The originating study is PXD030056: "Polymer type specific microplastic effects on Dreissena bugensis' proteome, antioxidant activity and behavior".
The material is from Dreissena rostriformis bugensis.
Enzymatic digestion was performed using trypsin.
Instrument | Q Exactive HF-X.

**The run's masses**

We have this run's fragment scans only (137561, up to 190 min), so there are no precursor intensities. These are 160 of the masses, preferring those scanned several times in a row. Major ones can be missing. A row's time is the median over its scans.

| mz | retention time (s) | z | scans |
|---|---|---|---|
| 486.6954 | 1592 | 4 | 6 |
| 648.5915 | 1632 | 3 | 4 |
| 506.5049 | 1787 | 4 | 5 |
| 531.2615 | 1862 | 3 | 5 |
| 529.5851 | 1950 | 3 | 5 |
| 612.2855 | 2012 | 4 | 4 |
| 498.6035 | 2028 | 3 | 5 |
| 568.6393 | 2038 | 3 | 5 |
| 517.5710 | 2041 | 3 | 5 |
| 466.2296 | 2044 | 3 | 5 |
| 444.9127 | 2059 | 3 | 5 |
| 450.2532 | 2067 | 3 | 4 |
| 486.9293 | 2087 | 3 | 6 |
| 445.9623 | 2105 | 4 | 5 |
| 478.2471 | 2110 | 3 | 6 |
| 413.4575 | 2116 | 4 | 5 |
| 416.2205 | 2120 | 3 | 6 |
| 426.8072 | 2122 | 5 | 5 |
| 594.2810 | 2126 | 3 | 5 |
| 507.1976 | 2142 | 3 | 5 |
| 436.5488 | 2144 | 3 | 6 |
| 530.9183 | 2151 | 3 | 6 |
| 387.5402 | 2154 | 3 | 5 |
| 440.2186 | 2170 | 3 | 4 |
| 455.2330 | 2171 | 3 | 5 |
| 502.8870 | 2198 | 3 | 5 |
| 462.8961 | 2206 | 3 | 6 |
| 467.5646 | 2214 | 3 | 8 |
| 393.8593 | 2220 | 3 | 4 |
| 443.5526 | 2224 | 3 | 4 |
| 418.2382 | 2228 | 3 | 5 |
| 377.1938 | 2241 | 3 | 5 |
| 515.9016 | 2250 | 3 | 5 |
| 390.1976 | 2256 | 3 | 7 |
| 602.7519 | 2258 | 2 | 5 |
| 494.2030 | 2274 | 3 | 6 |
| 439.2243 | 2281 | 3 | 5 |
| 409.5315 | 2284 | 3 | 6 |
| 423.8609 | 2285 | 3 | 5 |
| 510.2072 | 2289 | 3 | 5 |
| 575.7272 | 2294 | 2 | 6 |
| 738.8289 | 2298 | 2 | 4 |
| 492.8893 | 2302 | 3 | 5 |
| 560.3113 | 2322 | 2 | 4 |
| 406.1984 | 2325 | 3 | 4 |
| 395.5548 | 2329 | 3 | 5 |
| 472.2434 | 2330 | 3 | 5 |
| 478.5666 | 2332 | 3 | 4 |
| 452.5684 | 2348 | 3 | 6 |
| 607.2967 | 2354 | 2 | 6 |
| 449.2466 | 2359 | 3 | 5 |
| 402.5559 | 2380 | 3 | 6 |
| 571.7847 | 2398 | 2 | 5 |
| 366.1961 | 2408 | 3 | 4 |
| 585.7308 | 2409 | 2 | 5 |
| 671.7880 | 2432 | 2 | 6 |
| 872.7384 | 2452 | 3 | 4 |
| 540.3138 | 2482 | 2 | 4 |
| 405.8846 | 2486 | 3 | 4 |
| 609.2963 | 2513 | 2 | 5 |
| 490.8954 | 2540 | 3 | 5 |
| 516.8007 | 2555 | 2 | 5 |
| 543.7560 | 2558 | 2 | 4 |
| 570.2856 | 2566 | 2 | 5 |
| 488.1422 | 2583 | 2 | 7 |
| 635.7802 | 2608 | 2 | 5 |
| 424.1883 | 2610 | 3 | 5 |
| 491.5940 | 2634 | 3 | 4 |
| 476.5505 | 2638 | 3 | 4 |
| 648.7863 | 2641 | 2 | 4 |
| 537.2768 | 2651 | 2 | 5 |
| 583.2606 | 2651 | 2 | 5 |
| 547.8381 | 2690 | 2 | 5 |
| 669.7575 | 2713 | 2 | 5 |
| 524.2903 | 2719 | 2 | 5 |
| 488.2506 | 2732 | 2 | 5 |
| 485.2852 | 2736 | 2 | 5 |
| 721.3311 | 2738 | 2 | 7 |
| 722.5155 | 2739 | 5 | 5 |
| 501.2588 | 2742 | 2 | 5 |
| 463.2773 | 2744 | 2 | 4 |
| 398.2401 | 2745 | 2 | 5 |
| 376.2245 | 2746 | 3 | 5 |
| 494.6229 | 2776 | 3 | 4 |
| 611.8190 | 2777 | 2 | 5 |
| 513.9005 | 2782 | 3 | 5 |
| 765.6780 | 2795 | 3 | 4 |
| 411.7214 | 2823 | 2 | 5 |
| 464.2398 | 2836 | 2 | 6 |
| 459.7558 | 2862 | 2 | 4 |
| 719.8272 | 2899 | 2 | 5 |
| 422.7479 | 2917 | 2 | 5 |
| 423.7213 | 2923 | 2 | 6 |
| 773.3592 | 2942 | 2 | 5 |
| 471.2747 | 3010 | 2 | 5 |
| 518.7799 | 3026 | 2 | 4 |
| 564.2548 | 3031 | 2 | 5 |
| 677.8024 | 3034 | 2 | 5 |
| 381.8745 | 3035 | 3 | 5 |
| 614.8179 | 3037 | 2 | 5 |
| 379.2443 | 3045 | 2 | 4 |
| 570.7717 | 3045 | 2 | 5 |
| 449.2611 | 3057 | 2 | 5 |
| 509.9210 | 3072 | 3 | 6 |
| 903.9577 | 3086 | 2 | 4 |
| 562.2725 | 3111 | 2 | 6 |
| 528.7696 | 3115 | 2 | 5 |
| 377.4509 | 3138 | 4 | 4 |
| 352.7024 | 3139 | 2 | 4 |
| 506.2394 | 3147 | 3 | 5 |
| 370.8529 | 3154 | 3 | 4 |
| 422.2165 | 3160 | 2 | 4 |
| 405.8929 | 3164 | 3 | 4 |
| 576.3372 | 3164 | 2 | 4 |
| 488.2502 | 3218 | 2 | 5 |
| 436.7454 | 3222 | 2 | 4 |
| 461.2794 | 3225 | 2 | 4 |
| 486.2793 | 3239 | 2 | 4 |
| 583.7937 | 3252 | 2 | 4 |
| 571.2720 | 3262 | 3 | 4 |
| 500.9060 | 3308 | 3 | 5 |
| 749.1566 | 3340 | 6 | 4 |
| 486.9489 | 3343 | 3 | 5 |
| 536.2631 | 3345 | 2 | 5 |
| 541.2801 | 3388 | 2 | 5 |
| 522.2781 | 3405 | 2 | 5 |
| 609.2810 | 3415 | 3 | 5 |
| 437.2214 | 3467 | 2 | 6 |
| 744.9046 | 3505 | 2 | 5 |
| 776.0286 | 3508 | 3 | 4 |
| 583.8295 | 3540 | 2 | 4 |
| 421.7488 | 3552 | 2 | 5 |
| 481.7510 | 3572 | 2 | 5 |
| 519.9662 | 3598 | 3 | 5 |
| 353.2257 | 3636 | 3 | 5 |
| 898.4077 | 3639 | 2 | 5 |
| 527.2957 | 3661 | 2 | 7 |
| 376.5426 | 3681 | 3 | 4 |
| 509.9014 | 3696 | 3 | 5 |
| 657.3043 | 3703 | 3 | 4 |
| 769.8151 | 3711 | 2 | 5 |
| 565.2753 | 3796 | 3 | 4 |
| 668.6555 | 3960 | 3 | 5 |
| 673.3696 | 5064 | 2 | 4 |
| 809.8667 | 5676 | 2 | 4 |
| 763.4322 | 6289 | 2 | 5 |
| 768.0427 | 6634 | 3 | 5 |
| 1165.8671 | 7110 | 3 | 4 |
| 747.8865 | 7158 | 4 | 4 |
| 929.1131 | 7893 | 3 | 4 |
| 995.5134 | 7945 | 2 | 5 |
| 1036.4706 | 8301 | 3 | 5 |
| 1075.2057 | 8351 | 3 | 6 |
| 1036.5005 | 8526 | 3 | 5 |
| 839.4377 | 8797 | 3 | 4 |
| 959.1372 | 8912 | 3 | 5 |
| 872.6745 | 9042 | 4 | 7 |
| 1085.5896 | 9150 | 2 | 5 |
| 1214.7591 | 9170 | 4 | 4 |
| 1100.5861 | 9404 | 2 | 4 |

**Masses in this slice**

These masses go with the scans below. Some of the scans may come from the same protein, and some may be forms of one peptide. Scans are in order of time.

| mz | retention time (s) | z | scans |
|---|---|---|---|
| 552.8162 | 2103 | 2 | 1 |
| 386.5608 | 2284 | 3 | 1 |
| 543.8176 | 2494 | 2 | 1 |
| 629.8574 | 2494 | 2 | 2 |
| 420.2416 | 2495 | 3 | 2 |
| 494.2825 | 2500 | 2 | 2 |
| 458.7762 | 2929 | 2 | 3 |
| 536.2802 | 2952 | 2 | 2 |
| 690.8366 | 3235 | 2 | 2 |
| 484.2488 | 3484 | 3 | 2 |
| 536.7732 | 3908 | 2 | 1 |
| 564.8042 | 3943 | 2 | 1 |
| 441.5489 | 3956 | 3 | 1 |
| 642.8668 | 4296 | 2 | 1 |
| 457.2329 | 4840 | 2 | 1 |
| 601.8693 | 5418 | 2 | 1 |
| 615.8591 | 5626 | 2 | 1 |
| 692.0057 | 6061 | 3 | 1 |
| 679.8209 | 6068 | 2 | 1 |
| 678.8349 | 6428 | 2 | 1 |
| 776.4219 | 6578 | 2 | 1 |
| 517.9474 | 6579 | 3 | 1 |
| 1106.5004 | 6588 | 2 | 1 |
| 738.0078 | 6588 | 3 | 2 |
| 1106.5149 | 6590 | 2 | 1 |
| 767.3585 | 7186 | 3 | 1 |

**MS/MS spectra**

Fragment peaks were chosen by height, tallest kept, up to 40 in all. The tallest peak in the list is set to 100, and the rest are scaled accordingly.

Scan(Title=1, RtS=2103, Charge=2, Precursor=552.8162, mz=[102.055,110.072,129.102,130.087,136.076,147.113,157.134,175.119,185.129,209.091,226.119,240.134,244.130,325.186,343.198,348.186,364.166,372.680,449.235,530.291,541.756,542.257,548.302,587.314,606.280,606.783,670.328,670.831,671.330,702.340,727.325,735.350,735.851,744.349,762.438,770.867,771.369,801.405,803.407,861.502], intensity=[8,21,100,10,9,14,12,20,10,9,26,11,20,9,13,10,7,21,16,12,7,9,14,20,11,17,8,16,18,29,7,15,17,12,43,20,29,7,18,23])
Ion assignments: y1 +K = 147.113, y4 +GGS = 348.186, y5 +T = 449.235, y6 +V = 548.302, y8 +TI = 762.438, y9 +V = 861.502, b2 +DK = 244.130, b3 +V = 343.198, y1-H2O = 129.102, y1-NH3 = 130.087, y6-H2O = 530.291, b2-H2O = 226.119, b3-H2O = 325.186
Match: DKVTIVTGGSK
Assignment confidence: secure, 99%
Not ruled out: none
Protein: 17-beta-hydroxysteroid dehydrogenase 14 (DPMN_013765, A0A9D4N883, Dreissena polymorpha)
Looks chimeric with: NGLHHANLVDGPTGQK/3 at m/z 553.28, with y6 = 587.314, y7 = 702.340, b7 = 744.349, y8 = 801.405

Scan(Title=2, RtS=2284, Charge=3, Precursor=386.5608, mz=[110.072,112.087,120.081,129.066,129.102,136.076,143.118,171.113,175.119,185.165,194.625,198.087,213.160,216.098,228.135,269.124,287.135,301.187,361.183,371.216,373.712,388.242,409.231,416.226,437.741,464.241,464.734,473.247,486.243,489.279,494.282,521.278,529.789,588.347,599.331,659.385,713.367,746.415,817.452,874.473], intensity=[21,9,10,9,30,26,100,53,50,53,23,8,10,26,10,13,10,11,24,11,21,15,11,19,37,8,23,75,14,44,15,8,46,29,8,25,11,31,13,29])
Ion assignments: y1 +R = 175.119, y3 +GE = 361.183, y4 +K = 489.279, y5 +V = 588.347, y6 +A = 659.385, y7 +S = 746.415, y7 2+ = 373.712, y8 +A = 817.452, y8 2+ = 409.231, y9 +G = 874.473, y9 2+ = 437.741, y10 2+ +L = 494.282, b2 +AV = 171.113, y2-NH3 = 287.135, a2 = 143.118, internal-GA = 129.066, internal-VL-CO = 185.165, internal-GAS-H2O = 198.087, internal-VL = 213.160, internal-GAS = 216.098, imm. R-NH3 = 112.087
Match: AVLGASAVKGER
Assignment confidence: secure, 99%
Not ruled out: none
Protein: Nucleoplasmin core domain-containing protein (DPMN_165307, A0A9D4F0C9, Dreissena polymorpha)

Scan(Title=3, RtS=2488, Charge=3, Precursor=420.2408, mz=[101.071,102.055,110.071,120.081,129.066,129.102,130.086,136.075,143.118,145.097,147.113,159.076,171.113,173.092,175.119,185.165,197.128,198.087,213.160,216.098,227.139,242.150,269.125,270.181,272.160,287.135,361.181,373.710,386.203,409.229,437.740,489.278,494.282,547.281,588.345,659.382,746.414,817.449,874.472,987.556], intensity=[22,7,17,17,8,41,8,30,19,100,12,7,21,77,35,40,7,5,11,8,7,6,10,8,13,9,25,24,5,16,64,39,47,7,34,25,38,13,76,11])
Against scan 2, the neutral mass is about 101.04 Da heavier. Recurring here: scan 2's y6, y7, y7 2+, y8, y8 2+, y9, y9 2+ and y10 2+. Moved by the same mass: that scan's b2 to 272.160 (b3 here).
Ion assignments: y1 +R = 175.119, y3 +GE = 361.181, y4 +K = 489.278, y5 +V = 588.345, y6 +A = 659.382, y7 +S = 746.414, y7 2+ = 373.710, y8 +A = 817.449, y8 2+ = 409.229, y9 +G = 874.472, y9 2+ = 437.740, y10 +L = 987.556, y10 2+ = 494.282, b2 +TA = 173.092, b3 +V = 272.160, y2-NH3 = 287.135, a2 = 145.097, internal-GA-CO = 101.071, internal-GA = 129.066, internal-AV-CO = 143.118, internal-AS = 159.076, internal-AV = 171.113, internal-VL-CO = 185.165, internal-GAS-H2O = 198.087, internal-VL = 213.160, internal-GAS = 216.098, internal-LGA = 242.150, internal-VLG = 270.181, imm. E = 102.055
Match: TAVLGASAVKGER
Assignment confidence: secure, 99%
Not ruled out: none
Protein: Nucleoplasmin core domain-containing protein (DPMN_165307, A0A9D4F0C9, Dreissena polymorpha)

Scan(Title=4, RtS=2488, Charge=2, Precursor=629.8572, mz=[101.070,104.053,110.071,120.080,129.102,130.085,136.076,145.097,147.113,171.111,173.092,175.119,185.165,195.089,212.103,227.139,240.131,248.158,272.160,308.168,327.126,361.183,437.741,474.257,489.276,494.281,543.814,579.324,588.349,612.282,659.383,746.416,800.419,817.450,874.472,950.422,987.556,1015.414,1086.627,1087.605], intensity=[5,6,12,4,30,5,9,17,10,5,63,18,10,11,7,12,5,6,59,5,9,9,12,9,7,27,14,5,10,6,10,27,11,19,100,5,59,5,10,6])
Same neutral mass as scan 3, in a different charge state and at about the same time. Recurring here: that scan's y5, y6, y7, y8, y9, y9 2+, y10 and y10 2+.
Ion assignments: y1 +R = 175.119, y3 +GE = 361.183, y4 +K = 489.276, y5 +V = 588.349, y6 +A = 659.383, y7 +S = 746.416, y8 +A = 817.450, y9 +G = 874.472, y9 2+ = 437.741, y10 +L = 987.556, y10 2+ = 494.281, y11 +V = 1086.627, y11 2+ = 543.814, b2 +TA = 173.092, b3 +V = 272.160, y8-NH3 = 800.419, a2 = 145.097, internal-AV = 171.111
Match: TAVLGASAVKGER
Assignment confidence: secure, 99%
Not ruled out: none
Protein: Nucleoplasmin core domain-containing protein (DPMN_165307, A0A9D4F0C9, Dreissena polymorpha)

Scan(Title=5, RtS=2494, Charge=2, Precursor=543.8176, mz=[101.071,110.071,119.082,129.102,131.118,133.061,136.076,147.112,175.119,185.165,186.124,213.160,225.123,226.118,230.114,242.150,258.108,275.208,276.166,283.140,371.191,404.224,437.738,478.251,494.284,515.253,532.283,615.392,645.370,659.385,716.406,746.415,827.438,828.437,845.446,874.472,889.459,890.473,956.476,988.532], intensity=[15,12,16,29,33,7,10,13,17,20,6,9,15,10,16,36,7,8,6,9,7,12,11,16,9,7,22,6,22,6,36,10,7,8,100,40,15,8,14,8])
Compared with scan 2, the neutral mass is about 71.04 Da lighter. Shared peaks include scan 2's y1, y6, y7, y9, y9 2+ and y10 2+.
Ion assignments: y1 +R = 175.119, y6 = 659.385, y7 +S = 746.415, y9 +GA = 874.472, y9 2+ = 437.738, y10 2+ +L = 494.284, b2 +VL = 213.160, a2 = 185.165
Match: VLGASAVKGER
Assignment confidence: secure, 99%
Not ruled out: none
Protein: Nucleoplasmin core domain-containing protein (DPMN_165307, A0A9D4F0C9, Dreissena polymorpha)

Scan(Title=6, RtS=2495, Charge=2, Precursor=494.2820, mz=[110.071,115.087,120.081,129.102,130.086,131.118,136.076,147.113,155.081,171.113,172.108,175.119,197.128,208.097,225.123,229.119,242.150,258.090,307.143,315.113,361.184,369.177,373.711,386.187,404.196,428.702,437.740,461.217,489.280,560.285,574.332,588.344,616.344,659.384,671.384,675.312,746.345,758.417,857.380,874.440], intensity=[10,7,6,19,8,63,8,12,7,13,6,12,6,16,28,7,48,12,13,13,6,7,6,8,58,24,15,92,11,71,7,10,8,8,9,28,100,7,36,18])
Compared with scan 5, this peptide measures about 99.07 Da lighter. Recurring here: scan 5's y1, y6 and y9 2+.
Ion assignments: y1 +R = 175.119, y3 +GE = 361.184, y4 +K = 489.280, y5 +V = 588.344, y6 +A = 659.384, y7 2+ +S = 373.711, y9 2+ +GA = 437.740, b2 +LG = 171.113, b3 +A = 242.150
Match: LGASAVKGER
Assignment confidence: secure, 99%
Not ruled out: none
Protein: Nucleoplasmin core domain-containing protein (DPMN_165307, A0A9D4F0C9, Dreissena polymorpha)

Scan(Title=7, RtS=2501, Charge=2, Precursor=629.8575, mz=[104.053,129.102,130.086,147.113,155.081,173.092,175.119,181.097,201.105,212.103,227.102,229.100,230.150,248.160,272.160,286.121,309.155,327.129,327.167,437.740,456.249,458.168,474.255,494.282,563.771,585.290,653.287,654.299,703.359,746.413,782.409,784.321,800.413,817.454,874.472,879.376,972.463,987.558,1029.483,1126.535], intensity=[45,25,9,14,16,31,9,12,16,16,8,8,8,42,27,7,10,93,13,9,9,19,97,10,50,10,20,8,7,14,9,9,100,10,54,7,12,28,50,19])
The same neutral mass as scan 3, at another charge and at about the same time. Recurring here: that scan's b3, y1, y7, y8, y9, y9 2+, y10 and y10 2+.
Ion assignments: y1 +R = 175.119, y7 = 746.413, y8 +A = 817.454, y9 +G = 874.472, y9 2+ = 437.740, y10 +L = 987.558, y10 2+ = 494.282, b2 +TA = 173.092, b3 +V = 272.160, b2-H2O = 155.081
Match: TAVLGASAVKGER
Assignment confidence: secure, 99%
Not ruled out: none
Protein: Nucleoplasmin core domain-containing protein (DPMN_165307, A0A9D4F0C9, Dreissena polymorpha)

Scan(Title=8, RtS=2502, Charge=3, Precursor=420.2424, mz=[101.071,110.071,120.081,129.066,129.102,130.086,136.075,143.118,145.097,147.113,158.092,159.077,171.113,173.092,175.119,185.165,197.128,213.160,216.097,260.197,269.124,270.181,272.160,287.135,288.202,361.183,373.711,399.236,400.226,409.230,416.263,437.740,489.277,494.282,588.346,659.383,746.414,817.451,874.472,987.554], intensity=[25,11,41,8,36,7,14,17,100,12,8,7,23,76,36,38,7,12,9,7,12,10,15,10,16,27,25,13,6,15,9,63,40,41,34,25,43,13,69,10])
The same precursor as scan 3 and at about the same time. The peaks in common include scan 3's y7, y7 2+, y8, y8 2+, y9, y9 2+, y10 and y10 2+.
Ion assignments: y1 +R = 175.119, y3 +GE = 361.183, y4 +K = 489.277, y5 +V = 588.346, y6 +A = 659.383, y7 +S = 746.414, y7 2+ = 373.711, y8 +A = 817.451, y8 2+ = 409.230, y9 +G = 874.472, y9 2+ = 437.740, y10 +L = 987.554, y10 2+ = 494.282, b2 +TA = 173.092, b3 +V = 272.160, y1-NH3 = 158.092, y2-NH3 = 287.135, y8-H2O 2+ = 400.226, a2 = 145.097, internal-GA-CO = 101.071, internal-GA = 129.066, internal-AV-CO = 143.118, internal-AS = 159.077, internal-AV = 171.113, internal-VL-CO = 185.165, internal-VL = 213.160, internal-GAS = 216.097, internal-VLG = 270.181
Match: TAVLGASAVKGER
Assignment confidence: secure, 99%
Not ruled out: none
Protein: Nucleoplasmin core domain-containing protein (DPMN_165307, A0A9D4F0C9, Dreissena polymorpha)

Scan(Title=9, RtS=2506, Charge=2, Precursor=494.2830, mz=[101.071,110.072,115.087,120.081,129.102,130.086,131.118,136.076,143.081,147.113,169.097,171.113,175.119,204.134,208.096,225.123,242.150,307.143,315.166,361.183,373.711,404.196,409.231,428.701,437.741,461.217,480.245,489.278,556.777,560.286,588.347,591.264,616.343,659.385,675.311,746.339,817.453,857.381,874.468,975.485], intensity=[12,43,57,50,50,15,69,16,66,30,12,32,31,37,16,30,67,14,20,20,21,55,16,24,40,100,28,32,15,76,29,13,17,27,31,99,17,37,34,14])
The same precursor as scan 6 and at about the same time. Shared peaks include scan 6's b3, y1, y3, y4, y5, y6, y7 2+ and y9 2+.
Ion assignments: y1 +R = 175.119, y3 +GE = 361.183, y4 +K = 489.278, y5 +V = 588.347, y6 +A = 659.385, y7 2+ +S = 373.711, y8 +A = 817.453, y8 2+ = 409.231, y9 +G = 874.468, y9 2+ = 437.741, b2 +LG = 171.113, b3 +A = 242.150, internal-KGE = 315.166
Match: LGASAVKGER
Assignment confidence: secure, 99%
Not ruled out: none
Protein: Nucleoplasmin core domain-containing protein (DPMN_165307, A0A9D4F0C9, Dreissena polymorpha)

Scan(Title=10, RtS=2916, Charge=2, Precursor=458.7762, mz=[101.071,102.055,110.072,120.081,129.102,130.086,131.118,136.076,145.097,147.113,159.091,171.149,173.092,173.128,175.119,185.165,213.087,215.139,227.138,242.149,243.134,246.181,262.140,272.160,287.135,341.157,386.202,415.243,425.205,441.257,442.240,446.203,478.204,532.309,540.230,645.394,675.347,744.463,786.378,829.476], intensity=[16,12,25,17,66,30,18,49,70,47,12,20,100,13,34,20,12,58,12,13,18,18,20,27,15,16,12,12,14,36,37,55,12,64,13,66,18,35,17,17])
Against scan 4, the neutral mass is about 342.16 Da lighter. Shared peaks include scan 4's b2 and b3. Moved by the same mass: that scan's y4 to 147.113 (y1 here), y5 to 246.181 (y2 here), y9 to 532.309 (y6 here), y10 to 645.394 (y7 here), y11 to 744.463 (y8 here).
Ion assignments: y1 +K = 147.113, y2 +V = 246.181, y6 = 532.309, y7 +L = 645.394, y8 +V = 744.463, b2 +TA = 173.092, b3 +V = 272.160, y1-H2O = 129.102, y1-NH3 = 130.086, a2 = 145.097, internal-LGA = 242.149, internal-GASA = 287.135
Match: TAVLGASAVK
Assignment confidence: secure, 99%
Not ruled out: none
Protein: Nucleoplasmin core domain-containing protein (DPMN_165307, A0A9D4F0C9, Dreissena polymorpha)

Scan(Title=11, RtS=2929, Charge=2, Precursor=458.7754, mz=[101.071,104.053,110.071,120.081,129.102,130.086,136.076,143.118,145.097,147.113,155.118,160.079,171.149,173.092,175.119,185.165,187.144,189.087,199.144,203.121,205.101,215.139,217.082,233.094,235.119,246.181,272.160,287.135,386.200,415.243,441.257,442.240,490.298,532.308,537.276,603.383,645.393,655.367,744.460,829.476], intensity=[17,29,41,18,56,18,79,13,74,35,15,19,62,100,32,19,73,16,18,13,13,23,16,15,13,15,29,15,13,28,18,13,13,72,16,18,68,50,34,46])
The same precursor as scan 10 and at about the same time. The peaks in common include scan 10's b2, b3, y1, y2, y6, y7 and y8.
Ion assignments: y1 +K = 147.113, y2 +V = 246.181, y6 = 532.308, y7 +L = 645.393, y8 +V = 744.460, b2 +TA = 173.092, b3 +V = 272.160, y1-H2O = 129.102, y1-NH3 = 130.086, a2 = 145.097, internal-GASA = 287.135
Match: TAVLGASAVK
Assignment confidence: secure, 99%
Not ruled out: none
Protein: Nucleoplasmin core domain-containing protein (DPMN_165307, A0A9D4F0C9, Dreissena polymorpha)

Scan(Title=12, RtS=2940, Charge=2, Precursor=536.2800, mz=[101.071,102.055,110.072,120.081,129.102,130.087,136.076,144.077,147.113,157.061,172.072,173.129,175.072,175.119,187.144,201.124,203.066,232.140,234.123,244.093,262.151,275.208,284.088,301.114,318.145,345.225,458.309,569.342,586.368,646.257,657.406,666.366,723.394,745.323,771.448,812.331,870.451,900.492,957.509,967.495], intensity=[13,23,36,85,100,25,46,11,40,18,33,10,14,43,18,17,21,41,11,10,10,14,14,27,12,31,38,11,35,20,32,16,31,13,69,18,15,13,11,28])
Ion assignments: y1 +R = 175.119, y2 +G = 232.140, y3 +L = 345.225, y4 +L = 458.309, y5 +Q = 586.368, y6 +A = 657.406, y7 +N = 771.448, y8 +E = 900.492, y9 +G = 957.509, b2 +NG = 172.072, b3 +E = 301.114, y5-NH3 = 569.342, b3-NH3 = 284.088, a2 = 144.077, imm. Q = 101.071, imm. E = 102.055
Match: NGENAQLLGR
Assignment confidence: secure, 99%
Not ruled out: none
Protein: 17-beta-hydroxysteroid dehydrogenase 14 (DPMN_013765, A0A9D4N883, Dreissena polymorpha)

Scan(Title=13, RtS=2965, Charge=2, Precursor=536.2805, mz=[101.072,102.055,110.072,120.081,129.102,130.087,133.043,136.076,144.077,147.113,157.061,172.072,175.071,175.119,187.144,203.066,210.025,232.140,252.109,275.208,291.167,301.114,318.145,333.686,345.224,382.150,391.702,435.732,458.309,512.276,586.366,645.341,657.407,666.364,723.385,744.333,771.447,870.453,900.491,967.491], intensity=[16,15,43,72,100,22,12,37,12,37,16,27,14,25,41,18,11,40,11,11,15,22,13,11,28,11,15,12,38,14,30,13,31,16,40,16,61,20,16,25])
The same precursor as scan 12 and at about the same time. Recurring here: that scan's y1, y2, y3, y4, y5, y6, y7 and y8.
Ion assignments: y1 +R = 175.119, y2 +G = 232.140, y3 +L = 345.224, y4 +L = 458.309, y5 +Q = 586.366, y6 +A = 657.407, y7 +N = 771.447, y8 +E = 900.491, b2 +NG = 172.072, b3 +E = 301.114, a2 = 144.077, imm. Q = 101.072, imm. E = 102.055
Match: NGENAQLLGR
Assignment confidence: secure, 99%
Not ruled out: none
Protein: 17-beta-hydroxysteroid dehydrogenase 14 (DPMN_013765, A0A9D4N883, Dreissena polymorpha)

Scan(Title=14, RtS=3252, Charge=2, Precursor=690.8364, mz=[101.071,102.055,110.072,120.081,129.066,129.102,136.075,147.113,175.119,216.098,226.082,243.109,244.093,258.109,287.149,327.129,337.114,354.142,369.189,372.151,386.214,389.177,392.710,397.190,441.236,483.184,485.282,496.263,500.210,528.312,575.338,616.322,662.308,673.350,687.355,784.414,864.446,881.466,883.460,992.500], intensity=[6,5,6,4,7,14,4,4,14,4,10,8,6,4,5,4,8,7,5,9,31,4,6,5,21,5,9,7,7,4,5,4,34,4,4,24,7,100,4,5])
Ion assignments: -
Match: none found

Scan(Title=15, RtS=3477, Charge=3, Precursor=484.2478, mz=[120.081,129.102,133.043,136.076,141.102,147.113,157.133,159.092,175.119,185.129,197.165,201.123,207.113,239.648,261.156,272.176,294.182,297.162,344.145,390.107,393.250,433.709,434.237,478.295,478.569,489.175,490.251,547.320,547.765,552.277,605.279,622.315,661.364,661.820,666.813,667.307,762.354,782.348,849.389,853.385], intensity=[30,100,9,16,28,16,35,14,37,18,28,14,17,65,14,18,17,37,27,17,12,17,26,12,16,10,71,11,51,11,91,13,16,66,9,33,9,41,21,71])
Ion assignments: y1 +R = 175.119, y3 2+ +FR = 239.648, y4 2+ +D = 297.162, y7 2+ +SAD = 433.709, y8 2+ +I = 490.251, y9 2+ +D = 547.765, y10 2+ +D = 605.279, y11 2+ +I = 661.820, y6-NH3 = 762.354, y7-NH3 = 849.389, p-NH3 3+ = 478.569, internal-IS = 201.123, internal-IDD = 344.145, imm. F = 120.081
Match: KIDDISADDFRR
Assignment confidence: secure, 99%
Not ruled out: none
Protein: 17-beta-hydroxysteroid dehydrogenase 14 (DPMN_013765, A0A9D4N883, Dreissena polymorpha)

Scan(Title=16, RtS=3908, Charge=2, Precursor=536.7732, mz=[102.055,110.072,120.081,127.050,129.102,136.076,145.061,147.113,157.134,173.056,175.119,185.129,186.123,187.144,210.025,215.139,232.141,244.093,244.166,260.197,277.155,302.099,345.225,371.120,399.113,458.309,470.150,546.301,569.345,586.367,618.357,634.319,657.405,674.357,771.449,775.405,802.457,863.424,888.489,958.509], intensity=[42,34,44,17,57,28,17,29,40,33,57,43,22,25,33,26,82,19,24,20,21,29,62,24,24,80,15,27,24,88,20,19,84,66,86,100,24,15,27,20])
Relative to scan 13, this peptide measures about 0.99 Da heavier. Shared peaks include that scan's y1, y2, y3, y4, y5, y6 and y7. Moved by the same mass: scan 13's b2 to 173.056, b3 to 302.099.
Ion assignments: y1 +R = 175.119, y2 +G = 232.141, y3 +L = 345.225, y4 +L = 458.309, y5 +Q = 586.367, y6 +A = 657.405, y7 +N = 771.449, b2 +N[Deamidated]G = 173.056, b3 +E = 302.099, y5-NH3 = 569.345, b4-NH3 = 399.113, b5-NH3 = 470.150, a2 = 145.061, internal-EN = 244.093, imm. E = 102.055
Match: N[Deamidated]GENAQLLGR
Assignment confidence: probable, 95%
Not ruled out: none
Protein: 17-beta-hydroxysteroid dehydrogenase 14 (DPMN_013765, A0A9D4N883, Dreissena polymorpha)

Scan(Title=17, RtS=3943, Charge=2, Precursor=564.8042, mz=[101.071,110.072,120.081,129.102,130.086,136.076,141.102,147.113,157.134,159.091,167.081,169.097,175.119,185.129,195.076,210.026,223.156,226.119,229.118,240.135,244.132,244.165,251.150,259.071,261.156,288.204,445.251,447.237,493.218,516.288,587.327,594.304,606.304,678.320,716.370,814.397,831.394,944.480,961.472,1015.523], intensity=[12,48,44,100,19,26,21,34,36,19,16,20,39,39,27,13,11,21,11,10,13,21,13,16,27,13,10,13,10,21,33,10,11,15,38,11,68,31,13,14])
Ion assignments: y1 +R = 175.119, y4 +NGV = 445.251, y5 +A = 516.288, y6 +A = 587.327, y7 +E = 716.370, y8 +D = 831.394, y9 +I = 944.480, y10 +A = 1015.523, b2 +LA = 185.129, a2 = 157.134
Match: LAIDEAANGVR
Assignment confidence: secure, 99%
Not ruled out: none
Protein: 17-beta-hydroxysteroid dehydrogenase 14 (DPMN_013765, A0A9D4N883, Dreissena polymorpha)

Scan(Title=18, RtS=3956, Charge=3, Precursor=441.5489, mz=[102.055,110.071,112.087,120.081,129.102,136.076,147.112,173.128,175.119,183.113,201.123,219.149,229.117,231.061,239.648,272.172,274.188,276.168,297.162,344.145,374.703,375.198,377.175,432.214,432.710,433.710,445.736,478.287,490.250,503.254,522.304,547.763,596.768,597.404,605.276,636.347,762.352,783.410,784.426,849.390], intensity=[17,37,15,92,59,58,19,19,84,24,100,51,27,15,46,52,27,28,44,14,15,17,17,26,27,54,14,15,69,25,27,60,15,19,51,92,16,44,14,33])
Relative to scan 15, this peptide measures about 128.10 Da lighter. The peaks in common include that scan's y1, y3 2+, y4 2+, y7 2+, y8 2+, y9 2+ and y10 2+.
Ion assignments: y1 +R = 175.119, y3 +FR = 478.287, y3 2+ = 239.648, y4 2+ +D = 297.162, y7 2+ +SAD = 433.710, y8 2+ +I = 490.250, y9 2+ +D = 547.763, y10 2+ +D = 605.276, b2 +ID = 229.117, b3 +D = 344.145, y6-NH3 = 762.352, y7-NH3 = 849.390, y10-NH3 2+ = 596.768, a2 = 201.123, internal-DD = 231.061, imm. R-NH3 = 112.087, imm. F = 120.081
Match: IDDISADDFRR
Assignment confidence: secure, 99%
Not ruled out: none
Protein: 17-beta-hydroxysteroid dehydrogenase 14 (DPMN_013765, A0A9D4N883, Dreissena polymorpha)

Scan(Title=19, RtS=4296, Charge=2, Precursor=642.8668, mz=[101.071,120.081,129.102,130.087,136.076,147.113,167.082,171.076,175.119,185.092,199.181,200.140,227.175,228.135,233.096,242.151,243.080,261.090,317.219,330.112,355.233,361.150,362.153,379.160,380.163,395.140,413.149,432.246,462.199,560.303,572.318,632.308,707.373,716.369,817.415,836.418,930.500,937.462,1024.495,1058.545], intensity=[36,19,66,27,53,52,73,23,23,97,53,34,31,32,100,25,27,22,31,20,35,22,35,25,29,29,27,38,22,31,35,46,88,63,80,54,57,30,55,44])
Ion assignments: y1 +R = 175.119, y5 = 572.318, y7 +GS = 716.369, y8 +T = 817.415, y9 +L = 930.500, y10 +Q = 1058.545, b2 +IL = 227.175, b3 +Q = 355.233, a2 = 199.181, imm. Q = 101.071
Match: ILQLTGSPSNVR
Assignment confidence: probable, 95%
Not ruled out: none
Protein: Apextrin C-terminal domain-containing protein (DPMN_001451, A0A9D4RQD1, Dreissena polymorpha)
Looks chimeric with: EMSTEFQDAVK/2 at m/z 642.79, with y1 = 147.113, b2 = 261.090, y3 = 317.219, y4 = 432.246, y5 = 560.303, y6 = 707.373, y7 = 836.418, y8 = 937.462, y9 = 1024.495

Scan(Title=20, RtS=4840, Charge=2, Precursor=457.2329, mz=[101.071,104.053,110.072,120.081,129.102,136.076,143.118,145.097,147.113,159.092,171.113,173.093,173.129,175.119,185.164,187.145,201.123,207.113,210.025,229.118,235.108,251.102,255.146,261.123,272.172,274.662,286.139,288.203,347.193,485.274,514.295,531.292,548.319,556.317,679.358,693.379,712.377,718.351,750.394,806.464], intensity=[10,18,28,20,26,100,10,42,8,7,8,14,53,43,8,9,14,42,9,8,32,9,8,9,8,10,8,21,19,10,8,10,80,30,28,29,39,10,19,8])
Ion assignments: y1 +R = 175.119, y2 +L = 288.203, y4 +PY = 548.319, y4 2+ = 274.662, y5 +M = 679.358, y6 +A = 750.394, b2 +YA = 235.108, y4-NH3 = 531.292, a2 = 207.113, internal-PY = 261.123, imm. M = 104.053, imm. Y = 136.076
Match: YAMPYLR
Assignment confidence: secure, 99%
Not ruled out: none
Protein: 17-beta-hydroxysteroid dehydrogenase 14 (DPMN_013765, A0A9D4N883, Dreissena polymorpha)

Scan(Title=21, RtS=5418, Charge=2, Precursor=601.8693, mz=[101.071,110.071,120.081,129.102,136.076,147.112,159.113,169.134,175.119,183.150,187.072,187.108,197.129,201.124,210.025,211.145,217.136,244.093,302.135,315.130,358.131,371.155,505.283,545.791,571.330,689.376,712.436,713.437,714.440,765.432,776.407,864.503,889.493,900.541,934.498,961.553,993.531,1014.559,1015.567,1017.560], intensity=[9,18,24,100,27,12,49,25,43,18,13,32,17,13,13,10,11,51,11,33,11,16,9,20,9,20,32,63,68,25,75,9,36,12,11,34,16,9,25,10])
Ion assignments: y1 +K = 147.112, y5 = 505.283, y7 +FL = 765.432, y8 +V = 864.503, y9 +P = 961.553, y1-H2O = 129.102, imm. F = 120.081
Match: LKPVFLGGIMK
Assignment confidence: probable, 90%
Not ruled out: none
Protein: Glutathione S-transferase kappa (DPMN_127311, A0A9D4GXE9, Dreissena polymorpha)

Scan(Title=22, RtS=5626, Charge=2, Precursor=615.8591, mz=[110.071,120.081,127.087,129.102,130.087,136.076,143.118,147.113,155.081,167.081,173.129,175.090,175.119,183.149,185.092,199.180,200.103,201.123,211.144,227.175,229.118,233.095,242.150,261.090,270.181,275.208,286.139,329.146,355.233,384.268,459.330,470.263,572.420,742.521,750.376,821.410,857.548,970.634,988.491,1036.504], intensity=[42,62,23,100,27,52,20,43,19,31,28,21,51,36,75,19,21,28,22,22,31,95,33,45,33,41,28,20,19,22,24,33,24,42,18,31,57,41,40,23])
Ion assignments: -
Match: unidentified

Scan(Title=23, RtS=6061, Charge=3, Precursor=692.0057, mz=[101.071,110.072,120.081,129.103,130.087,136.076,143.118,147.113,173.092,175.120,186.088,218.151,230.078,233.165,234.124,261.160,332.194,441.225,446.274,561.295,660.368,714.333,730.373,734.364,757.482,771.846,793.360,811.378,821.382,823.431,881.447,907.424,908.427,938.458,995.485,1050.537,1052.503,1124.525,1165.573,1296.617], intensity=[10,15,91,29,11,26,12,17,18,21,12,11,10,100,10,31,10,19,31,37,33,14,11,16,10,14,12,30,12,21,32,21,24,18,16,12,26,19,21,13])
Ion assignments: y1 +R = 175.120, y6 = 734.364, y9 +STK = 1050.537, y10 +D = 1165.573, y11 +M = 1296.617, y12 2+ +M = 714.333, y13 2+ +D = 771.846, y14 2+ +V = 821.382, y16 2+ +TA = 907.424, b2 +FI = 261.160, a2 = 233.165, internal-TA = 173.092, imm. F = 120.081
Match: FITAVDMMDSTKTEELSR
Assignment confidence: probable, 90%
Not ruled out: none
Protein: Glutathione S-transferase kappa (DPMN_127311, A0A9D4GXE9, Dreissena polymorpha)

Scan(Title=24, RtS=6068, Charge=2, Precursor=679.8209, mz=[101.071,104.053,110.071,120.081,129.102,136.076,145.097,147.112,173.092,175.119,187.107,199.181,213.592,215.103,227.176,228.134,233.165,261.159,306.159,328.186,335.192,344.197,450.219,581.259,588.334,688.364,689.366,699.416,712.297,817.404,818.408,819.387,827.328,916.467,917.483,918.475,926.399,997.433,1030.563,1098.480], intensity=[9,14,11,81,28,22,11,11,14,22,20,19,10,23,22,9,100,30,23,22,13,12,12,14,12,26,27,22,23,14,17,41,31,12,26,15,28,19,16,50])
Ion assignments: y1 +K = 147.112, y3 +ST = 335.192, y4 +D = 450.219, y5 +M = 581.259, y6 +M = 712.297, y7 +D = 827.328, y8 +V = 926.399, y9 +A = 997.433, y10 +T = 1098.480, b2 +FI = 261.159, y1-H2O = 129.102, b3-H2O = 344.197, a2 = 233.165, internal-TA-CO = 145.097, internal-TA = 173.092, internal-VD-CO = 187.107, internal-VD = 215.103, imm. M = 104.053, imm. F = 120.081
Match: FITAVDMMDSTK
Assignment confidence: secure, 99%
Not ruled out: none
Protein: Glutathione S-transferase kappa (DPMN_127311, A0A9D4GXE9, Dreissena polymorpha)

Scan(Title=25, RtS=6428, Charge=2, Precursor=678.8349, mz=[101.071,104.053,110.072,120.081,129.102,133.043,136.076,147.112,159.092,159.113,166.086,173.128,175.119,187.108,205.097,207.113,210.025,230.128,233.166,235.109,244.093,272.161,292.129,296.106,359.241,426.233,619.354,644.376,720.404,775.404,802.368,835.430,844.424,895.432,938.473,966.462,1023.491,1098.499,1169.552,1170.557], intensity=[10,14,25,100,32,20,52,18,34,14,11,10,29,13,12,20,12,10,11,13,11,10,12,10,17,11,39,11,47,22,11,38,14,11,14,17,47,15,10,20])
Ion assignments: y1 +R = 175.119, y5 = 619.354, y6 +T = 720.404, y7 +D = 835.430, y8 +M = 966.462, y9 +G = 1023.491, y10 +F = 1170.557, b2 +VS = 187.108, a2 = 159.113, internal-FG = 205.097, internal-SF-CO = 207.113, internal-SF = 235.109, internal-SFG = 292.129, imm. M = 104.053, imm. F = 120.081
Match: VSFGMDTPVTFR
Assignment confidence: secure, 99%
Not ruled out: none
Protein: Nucleoplasmin core domain-containing protein (DPMN_165307, A0A9D4F0C9, Dreissena polymorpha)

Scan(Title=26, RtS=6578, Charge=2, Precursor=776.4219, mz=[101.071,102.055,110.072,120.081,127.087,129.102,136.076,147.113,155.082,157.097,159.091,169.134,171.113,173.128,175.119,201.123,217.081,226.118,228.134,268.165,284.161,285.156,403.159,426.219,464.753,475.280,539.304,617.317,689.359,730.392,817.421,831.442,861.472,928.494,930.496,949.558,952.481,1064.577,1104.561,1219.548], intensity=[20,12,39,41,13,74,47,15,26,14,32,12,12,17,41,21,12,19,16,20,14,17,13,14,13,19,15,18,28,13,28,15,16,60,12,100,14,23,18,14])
Ion assignments: y1 +R = 175.119, y4 +HGG = 426.219, y5 +L = 539.304, y9 = 949.558, y9 2+ = 475.280, y10 +D = 1064.577, b2 +IS = 201.123, b13 2+ = 689.359, y11-NH3 2+ = 617.317, b3-H2O = 284.161, a2 = 173.128, internal-TWD = 403.159, imm. H = 110.072, imm. W = 159.091
Match: ISTWDPSLLLHGGR
Assignment confidence: probable, 90%
Not ruled out: none
Protein: Apextrin C-terminal domain-containing protein (DPMN_001451, A0A9D4RQD1, Dreissena polymorpha)

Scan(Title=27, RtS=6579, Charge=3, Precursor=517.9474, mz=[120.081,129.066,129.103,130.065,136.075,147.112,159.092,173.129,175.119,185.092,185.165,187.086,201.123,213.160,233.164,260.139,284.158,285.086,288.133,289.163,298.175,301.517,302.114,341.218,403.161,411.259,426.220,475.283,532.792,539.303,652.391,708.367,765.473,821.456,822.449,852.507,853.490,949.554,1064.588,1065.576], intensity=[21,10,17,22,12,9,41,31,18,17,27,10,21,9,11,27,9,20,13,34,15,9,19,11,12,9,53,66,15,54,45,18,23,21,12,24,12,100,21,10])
Same neutral mass as scan 26, in a different charge state and at about the same time. The peaks in common include that scan's b2, y1, y4, y5, y9, y9 2+ and y10.
Ion assignments: y1 +R = 175.119, y3 +GG = 289.163, y4 +H = 426.220, y5 +L = 539.303, y6 +L = 652.391, y7 +L = 765.473, y8 +S = 852.507, y9 +P = 949.554, y9 2+ = 475.283, y10 +D = 1064.588, y10 2+ = 532.792, b2 +IS = 201.123, b3-H2O = 284.158, a2 = 173.129, internal-PS = 185.092, internal-TW-CO = 260.139, internal-TW = 288.133, internal-PSL = 298.175, internal-WD = 302.114, internal-TWD = 403.161, internal-PSLL = 411.259, imm. W = 159.092
Match: ISTWDPSLLLHGGR
Assignment confidence: secure, 99%
Not ruled out: none
Protein: Apextrin C-terminal domain-containing protein (DPMN_001451, A0A9D4RQD1, Dreissena polymorpha)

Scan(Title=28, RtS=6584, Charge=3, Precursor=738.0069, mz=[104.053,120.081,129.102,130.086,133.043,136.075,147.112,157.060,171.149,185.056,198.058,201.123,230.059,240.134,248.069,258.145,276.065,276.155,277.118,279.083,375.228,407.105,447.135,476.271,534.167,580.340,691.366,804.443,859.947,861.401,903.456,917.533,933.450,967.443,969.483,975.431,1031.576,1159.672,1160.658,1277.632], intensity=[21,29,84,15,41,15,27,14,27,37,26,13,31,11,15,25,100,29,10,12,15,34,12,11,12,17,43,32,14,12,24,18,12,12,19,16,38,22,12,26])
Ion assignments: y1 +K = 147.112, y2 +E = 276.155, y3 +V = 375.228, y4 +T = 476.271, y6 +NT = 691.366, y7 +I = 804.443, y8 +L = 917.533, y9 +N = 1031.576, y10 +K = 1159.672, y10 2+ = 580.340, y15 2+ = 859.947, y16 2+ +S = 903.456, b2 +C[Carbamidomethyl]D = 276.065, b3 +M = 407.105, y1-H2O = 129.102, y1-NH3 = 130.086, y2-H2O = 258.145, a1 = 133.043, a2 = 248.069, internal-TV = 201.123, internal-SEDD = 447.135, imm. M = 104.053
Match: C[Carbamidomethyl]DMSSEDDIKNLINTTVEK
Assignment confidence: secure, 99%
Not ruled out: none
Protein: 17-beta-hydroxysteroid dehydrogenase 14 (DPMN_013765, A0A9D4N883, Dreissena polymorpha)

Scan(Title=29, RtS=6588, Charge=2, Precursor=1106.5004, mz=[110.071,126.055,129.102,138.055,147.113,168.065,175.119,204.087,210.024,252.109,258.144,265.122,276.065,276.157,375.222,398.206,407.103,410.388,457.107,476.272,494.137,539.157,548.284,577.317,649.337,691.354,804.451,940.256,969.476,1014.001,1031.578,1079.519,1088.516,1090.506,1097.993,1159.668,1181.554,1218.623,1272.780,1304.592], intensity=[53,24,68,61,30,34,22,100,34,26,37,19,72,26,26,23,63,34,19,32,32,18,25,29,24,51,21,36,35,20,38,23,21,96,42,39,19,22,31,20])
Same neutral mass as scan 28, in a different charge state and at about the same time. The peaks in common include scan 28's y1, y2, y3, y4, y6, y7, y9 and y10.
Ion assignments: y1 +K = 147.113, y2 +E = 276.157, y3 +V = 375.222, y4 +T = 476.272, y5 +T = 577.317, y6 +N = 691.354, y7 +I = 804.451, y9 +NL = 1031.578, y10 +K = 1159.668, b2 +C[Carbamidomethyl]D = 276.065, b3 +M = 407.103, b4 +S = 494.137, b8 = 940.256, y1-H2O = 129.102, y2-H2O = 258.144, p-NH3 2+ = 1097.993
Match: C[Carbamidomethyl]DMSSEDDIKNLINTTVEK
Assignment confidence: probable, 90%
Not ruled out: none
Protein: 17-beta-hydroxysteroid dehydrogenase 14 (DPMN_013765, A0A9D4N883, Dreissena polymorpha)

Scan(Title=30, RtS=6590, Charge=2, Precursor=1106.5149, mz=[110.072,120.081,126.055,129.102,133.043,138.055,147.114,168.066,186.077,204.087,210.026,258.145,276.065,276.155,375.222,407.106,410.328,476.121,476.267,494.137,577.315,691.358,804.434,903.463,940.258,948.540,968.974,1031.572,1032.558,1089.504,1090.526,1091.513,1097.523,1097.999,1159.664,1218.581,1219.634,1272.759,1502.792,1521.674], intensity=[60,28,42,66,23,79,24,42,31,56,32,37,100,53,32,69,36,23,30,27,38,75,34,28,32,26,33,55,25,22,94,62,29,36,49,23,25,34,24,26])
Same neutral mass as scan 28, in a different charge state and at about the same time. The peaks in common include scan 28's y2, y3, y4, y6, y7, y9, y10 and y16 2+.
Ion assignments: y1 +K = 147.114, y2 +E = 276.155, y3 +V = 375.222, y4 +T = 476.267, y5 +T = 577.315, y6 +N = 691.358, y7 +I = 804.434, y9 +NL = 1031.572, y10 +K = 1159.664, y11 +I = 1272.759, y13 +DD = 1502.792, y16 2+ +SSE = 903.463, y17 2+ +M = 968.974, b2 +C[Carbamidomethyl]D = 276.065, b3 +M = 407.106, b4 +S = 494.137, b8 = 940.258, b13 = 1521.674, y1-H2O = 129.102, y2-H2O = 258.145, b4-H2O = 476.121, a1 = 133.043, p-H2O 2+ = 1097.523, p-NH3 2+ = 1097.999
Match: C[Carbamidomethyl]DMSSEDDIKNLINTTVEK
Assignment confidence: probable, 90%
Not ruled out: none
Protein: 17-beta-hydroxysteroid dehydrogenase 14 (DPMN_013765, A0A9D4N883, Dreissena polymorpha)

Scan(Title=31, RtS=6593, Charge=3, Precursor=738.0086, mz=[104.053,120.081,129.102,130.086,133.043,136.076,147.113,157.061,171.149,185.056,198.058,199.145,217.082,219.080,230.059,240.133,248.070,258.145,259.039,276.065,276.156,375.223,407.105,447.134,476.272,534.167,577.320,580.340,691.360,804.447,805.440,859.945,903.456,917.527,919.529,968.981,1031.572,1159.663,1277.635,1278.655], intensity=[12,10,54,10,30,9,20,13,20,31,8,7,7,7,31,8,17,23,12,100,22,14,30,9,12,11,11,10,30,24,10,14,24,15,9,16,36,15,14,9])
The same precursor as scan 28 and at about the same time. Shared peaks include that scan's y6, y7, y8, y9, y10, y10 2+, y15 2+ and y16 2+.
Ion assignments: y1 +K = 147.113, y2 +E = 276.156, y3 +V = 375.223, y4 +T = 476.272, y5 +T = 577.320, y6 +N = 691.360, y7 +I = 804.447, y8 +L = 917.527, y9 +N = 1031.572, y10 +K = 1159.663, y10 2+ = 580.340, y15 2+ = 859.945, y16 2+ +S = 903.456, y17 2+ +M = 968.981, b2 +C[Carbamidomethyl]D = 276.065, b3 +M = 407.105, y1-H2O = 129.102, y1-NH3 = 130.086, y2-H2O = 258.145, a1 = 133.043, a2 = 248.070, internal-SE = 217.082, internal-MS = 219.080, internal-SEDD = 447.134, imm. M = 104.053
Match: C[Carbamidomethyl]DMSSEDDIKNLINTTVEK
Assignment confidence: secure, 99%
Not ruled out: none
Protein: 17-beta-hydroxysteroid dehydrogenase 14 (DPMN_013765, A0A9D4N883, Dreissena polymorpha)

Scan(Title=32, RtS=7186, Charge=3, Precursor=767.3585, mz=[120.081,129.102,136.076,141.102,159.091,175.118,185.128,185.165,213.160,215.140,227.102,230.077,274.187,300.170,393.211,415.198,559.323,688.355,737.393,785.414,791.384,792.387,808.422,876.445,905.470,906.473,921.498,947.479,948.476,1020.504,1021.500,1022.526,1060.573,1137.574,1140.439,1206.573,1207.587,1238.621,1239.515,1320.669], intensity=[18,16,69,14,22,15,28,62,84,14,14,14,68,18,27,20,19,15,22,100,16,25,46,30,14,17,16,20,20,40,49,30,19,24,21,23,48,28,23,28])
Ion assignments: y1 +R = 175.118, y2 +V = 274.187, y5 +IGD = 559.323, y6 +E = 688.355, y7 +P = 785.414, y7 2+ = 393.211, y8 +Y = 948.476, b2 +DN = 230.077, b9 = 1140.439, b10 +V = 1239.515, imm. F = 120.081, imm. Y = 136.076
Match: DNYFYHGQDVLYPEIGDVR
Assignment confidence: secure, 99%
Not ruled out: none
Protein: Transmembrane protein 43 (DPMN_121041, A0A9D4JT86, Dreissena polymorpha)

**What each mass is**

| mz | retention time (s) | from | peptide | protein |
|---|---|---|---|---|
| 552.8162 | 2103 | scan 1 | DKVTIVTGGSK | 17-beta-hydroxysteroid dehydrogenase 14 (A0A9D4N883) |
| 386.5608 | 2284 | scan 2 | AVLGASAVKGER | Nucleoplasmin core domain-containing protein (A0A9D4F0C9) |
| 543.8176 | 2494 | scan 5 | VLGASAVKGER | Nucleoplasmin core domain-containing protein (A0A9D4F0C9) |
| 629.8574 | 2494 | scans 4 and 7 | TAVLGASAVKGER | Nucleoplasmin core domain-containing protein (A0A9D4F0C9) |
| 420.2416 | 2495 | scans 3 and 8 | TAVLGASAVKGER | Nucleoplasmin core domain-containing protein (A0A9D4F0C9) |
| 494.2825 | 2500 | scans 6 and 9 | LGASAVKGER | Nucleoplasmin core domain-containing protein (A0A9D4F0C9) |
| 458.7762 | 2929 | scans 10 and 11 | TAVLGASAVK | Nucleoplasmin core domain-containing protein (A0A9D4F0C9) |
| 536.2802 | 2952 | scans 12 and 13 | NGENAQLLGR | 17-beta-hydroxysteroid dehydrogenase 14 (A0A9D4N883) |
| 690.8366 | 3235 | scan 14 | not assigned | - |
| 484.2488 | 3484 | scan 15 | KIDDISADDFRR | 17-beta-hydroxysteroid dehydrogenase 14 (A0A9D4N883) |
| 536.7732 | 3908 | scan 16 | N[Deamidated]GENAQLLGR | 17-beta-hydroxysteroid dehydrogenase 14 (A0A9D4N883) |
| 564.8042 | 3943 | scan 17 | LAIDEAANGVR | 17-beta-hydroxysteroid dehydrogenase 14 (A0A9D4N883) |
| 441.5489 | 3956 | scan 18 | IDDISADDFRR | 17-beta-hydroxysteroid dehydrogenase 14 (A0A9D4N883) |
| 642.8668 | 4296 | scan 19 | ILQLTGSPSNVR | Apextrin C-terminal domain-containing protein (A0A9D4RQD1) |
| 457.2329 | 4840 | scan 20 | YAMPYLR | 17-beta-hydroxysteroid dehydrogenase 14 (A0A9D4N883) |
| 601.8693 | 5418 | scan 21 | LKPVFLGGIMK | Glutathione S-transferase kappa (A0A9D4GXE9) |
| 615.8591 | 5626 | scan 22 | not assigned | - |
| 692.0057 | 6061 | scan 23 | FITAVDMMDSTKTEELSR | Glutathione S-transferase kappa (A0A9D4GXE9) |
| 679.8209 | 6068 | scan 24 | FITAVDMMDSTK | Glutathione S-transferase kappa (A0A9D4GXE9) |
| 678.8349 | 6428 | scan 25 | VSFGMDTPVTFR | Nucleoplasmin core domain-containing protein (A0A9D4F0C9) |
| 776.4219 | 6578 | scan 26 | ISTWDPSLLLHGGR | Apextrin C-terminal domain-containing protein (A0A9D4RQD1) |
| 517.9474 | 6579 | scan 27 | ISTWDPSLLLHGGR | Apextrin C-terminal domain-containing protein (A0A9D4RQD1) |
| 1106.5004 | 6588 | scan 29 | C[Carbamidomethyl]DMSSEDDIKNLINTTVEK | 17-beta-hydroxysteroid dehydrogenase 14 (A0A9D4N883) |
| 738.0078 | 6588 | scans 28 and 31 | C[Carbamidomethyl]DMSSEDDIKNLINTTVEK | 17-beta-hydroxysteroid dehydrogenase 14 (A0A9D4N883) |
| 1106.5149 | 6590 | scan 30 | C[Carbamidomethyl]DMSSEDDIKNLINTTVEK | 17-beta-hydroxysteroid dehydrogenase 14 (A0A9D4N883) |
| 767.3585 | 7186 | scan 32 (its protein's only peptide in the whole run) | DNYFYHGQDVLYPEIGDVR | Transmembrane protein 43 (A0A9D4JT86) (rests on one peptide) |

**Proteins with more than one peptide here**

- Scans 1, 12, 13, 15, 16, 17, 18, 20, 28, 29, 30 and 31: 7 peptides of 17-beta-hydroxysteroid dehydrogenase 14 (DPMN_013765, A0A9D4N883, Dreissena polymorpha). These scans cover residues 9-19, 66-84, 103-114, 129-135, 173-183 and 213-222 of its 272 residues.
- Scans 2, 3, 4, 5, 6, 7, 8, 9, 10, 11 and 25: 6 peptides of Nucleoplasmin core domain-containing protein (DPMN_165307, A0A9D4F0C9, Dreissena polymorpha). These scans cover residues 43-55 and 89-100 of its 243 residues.
- Scans 19, 26 and 27: 2 peptides of Apextrin C-terminal domain-containing protein (DPMN_001451, A0A9D4RQD1, Dreissena polymorpha). These scans cover residues 248-259 and 411-424 of its 757 residues.
- Scans 21, 23 and 24: 3 peptides of Glutathione S-transferase kappa (DPMN_127311, A0A9D4GXE9, Dreissena polymorpha). These scans cover residues 40-50 and 103-120 of its 225 residues.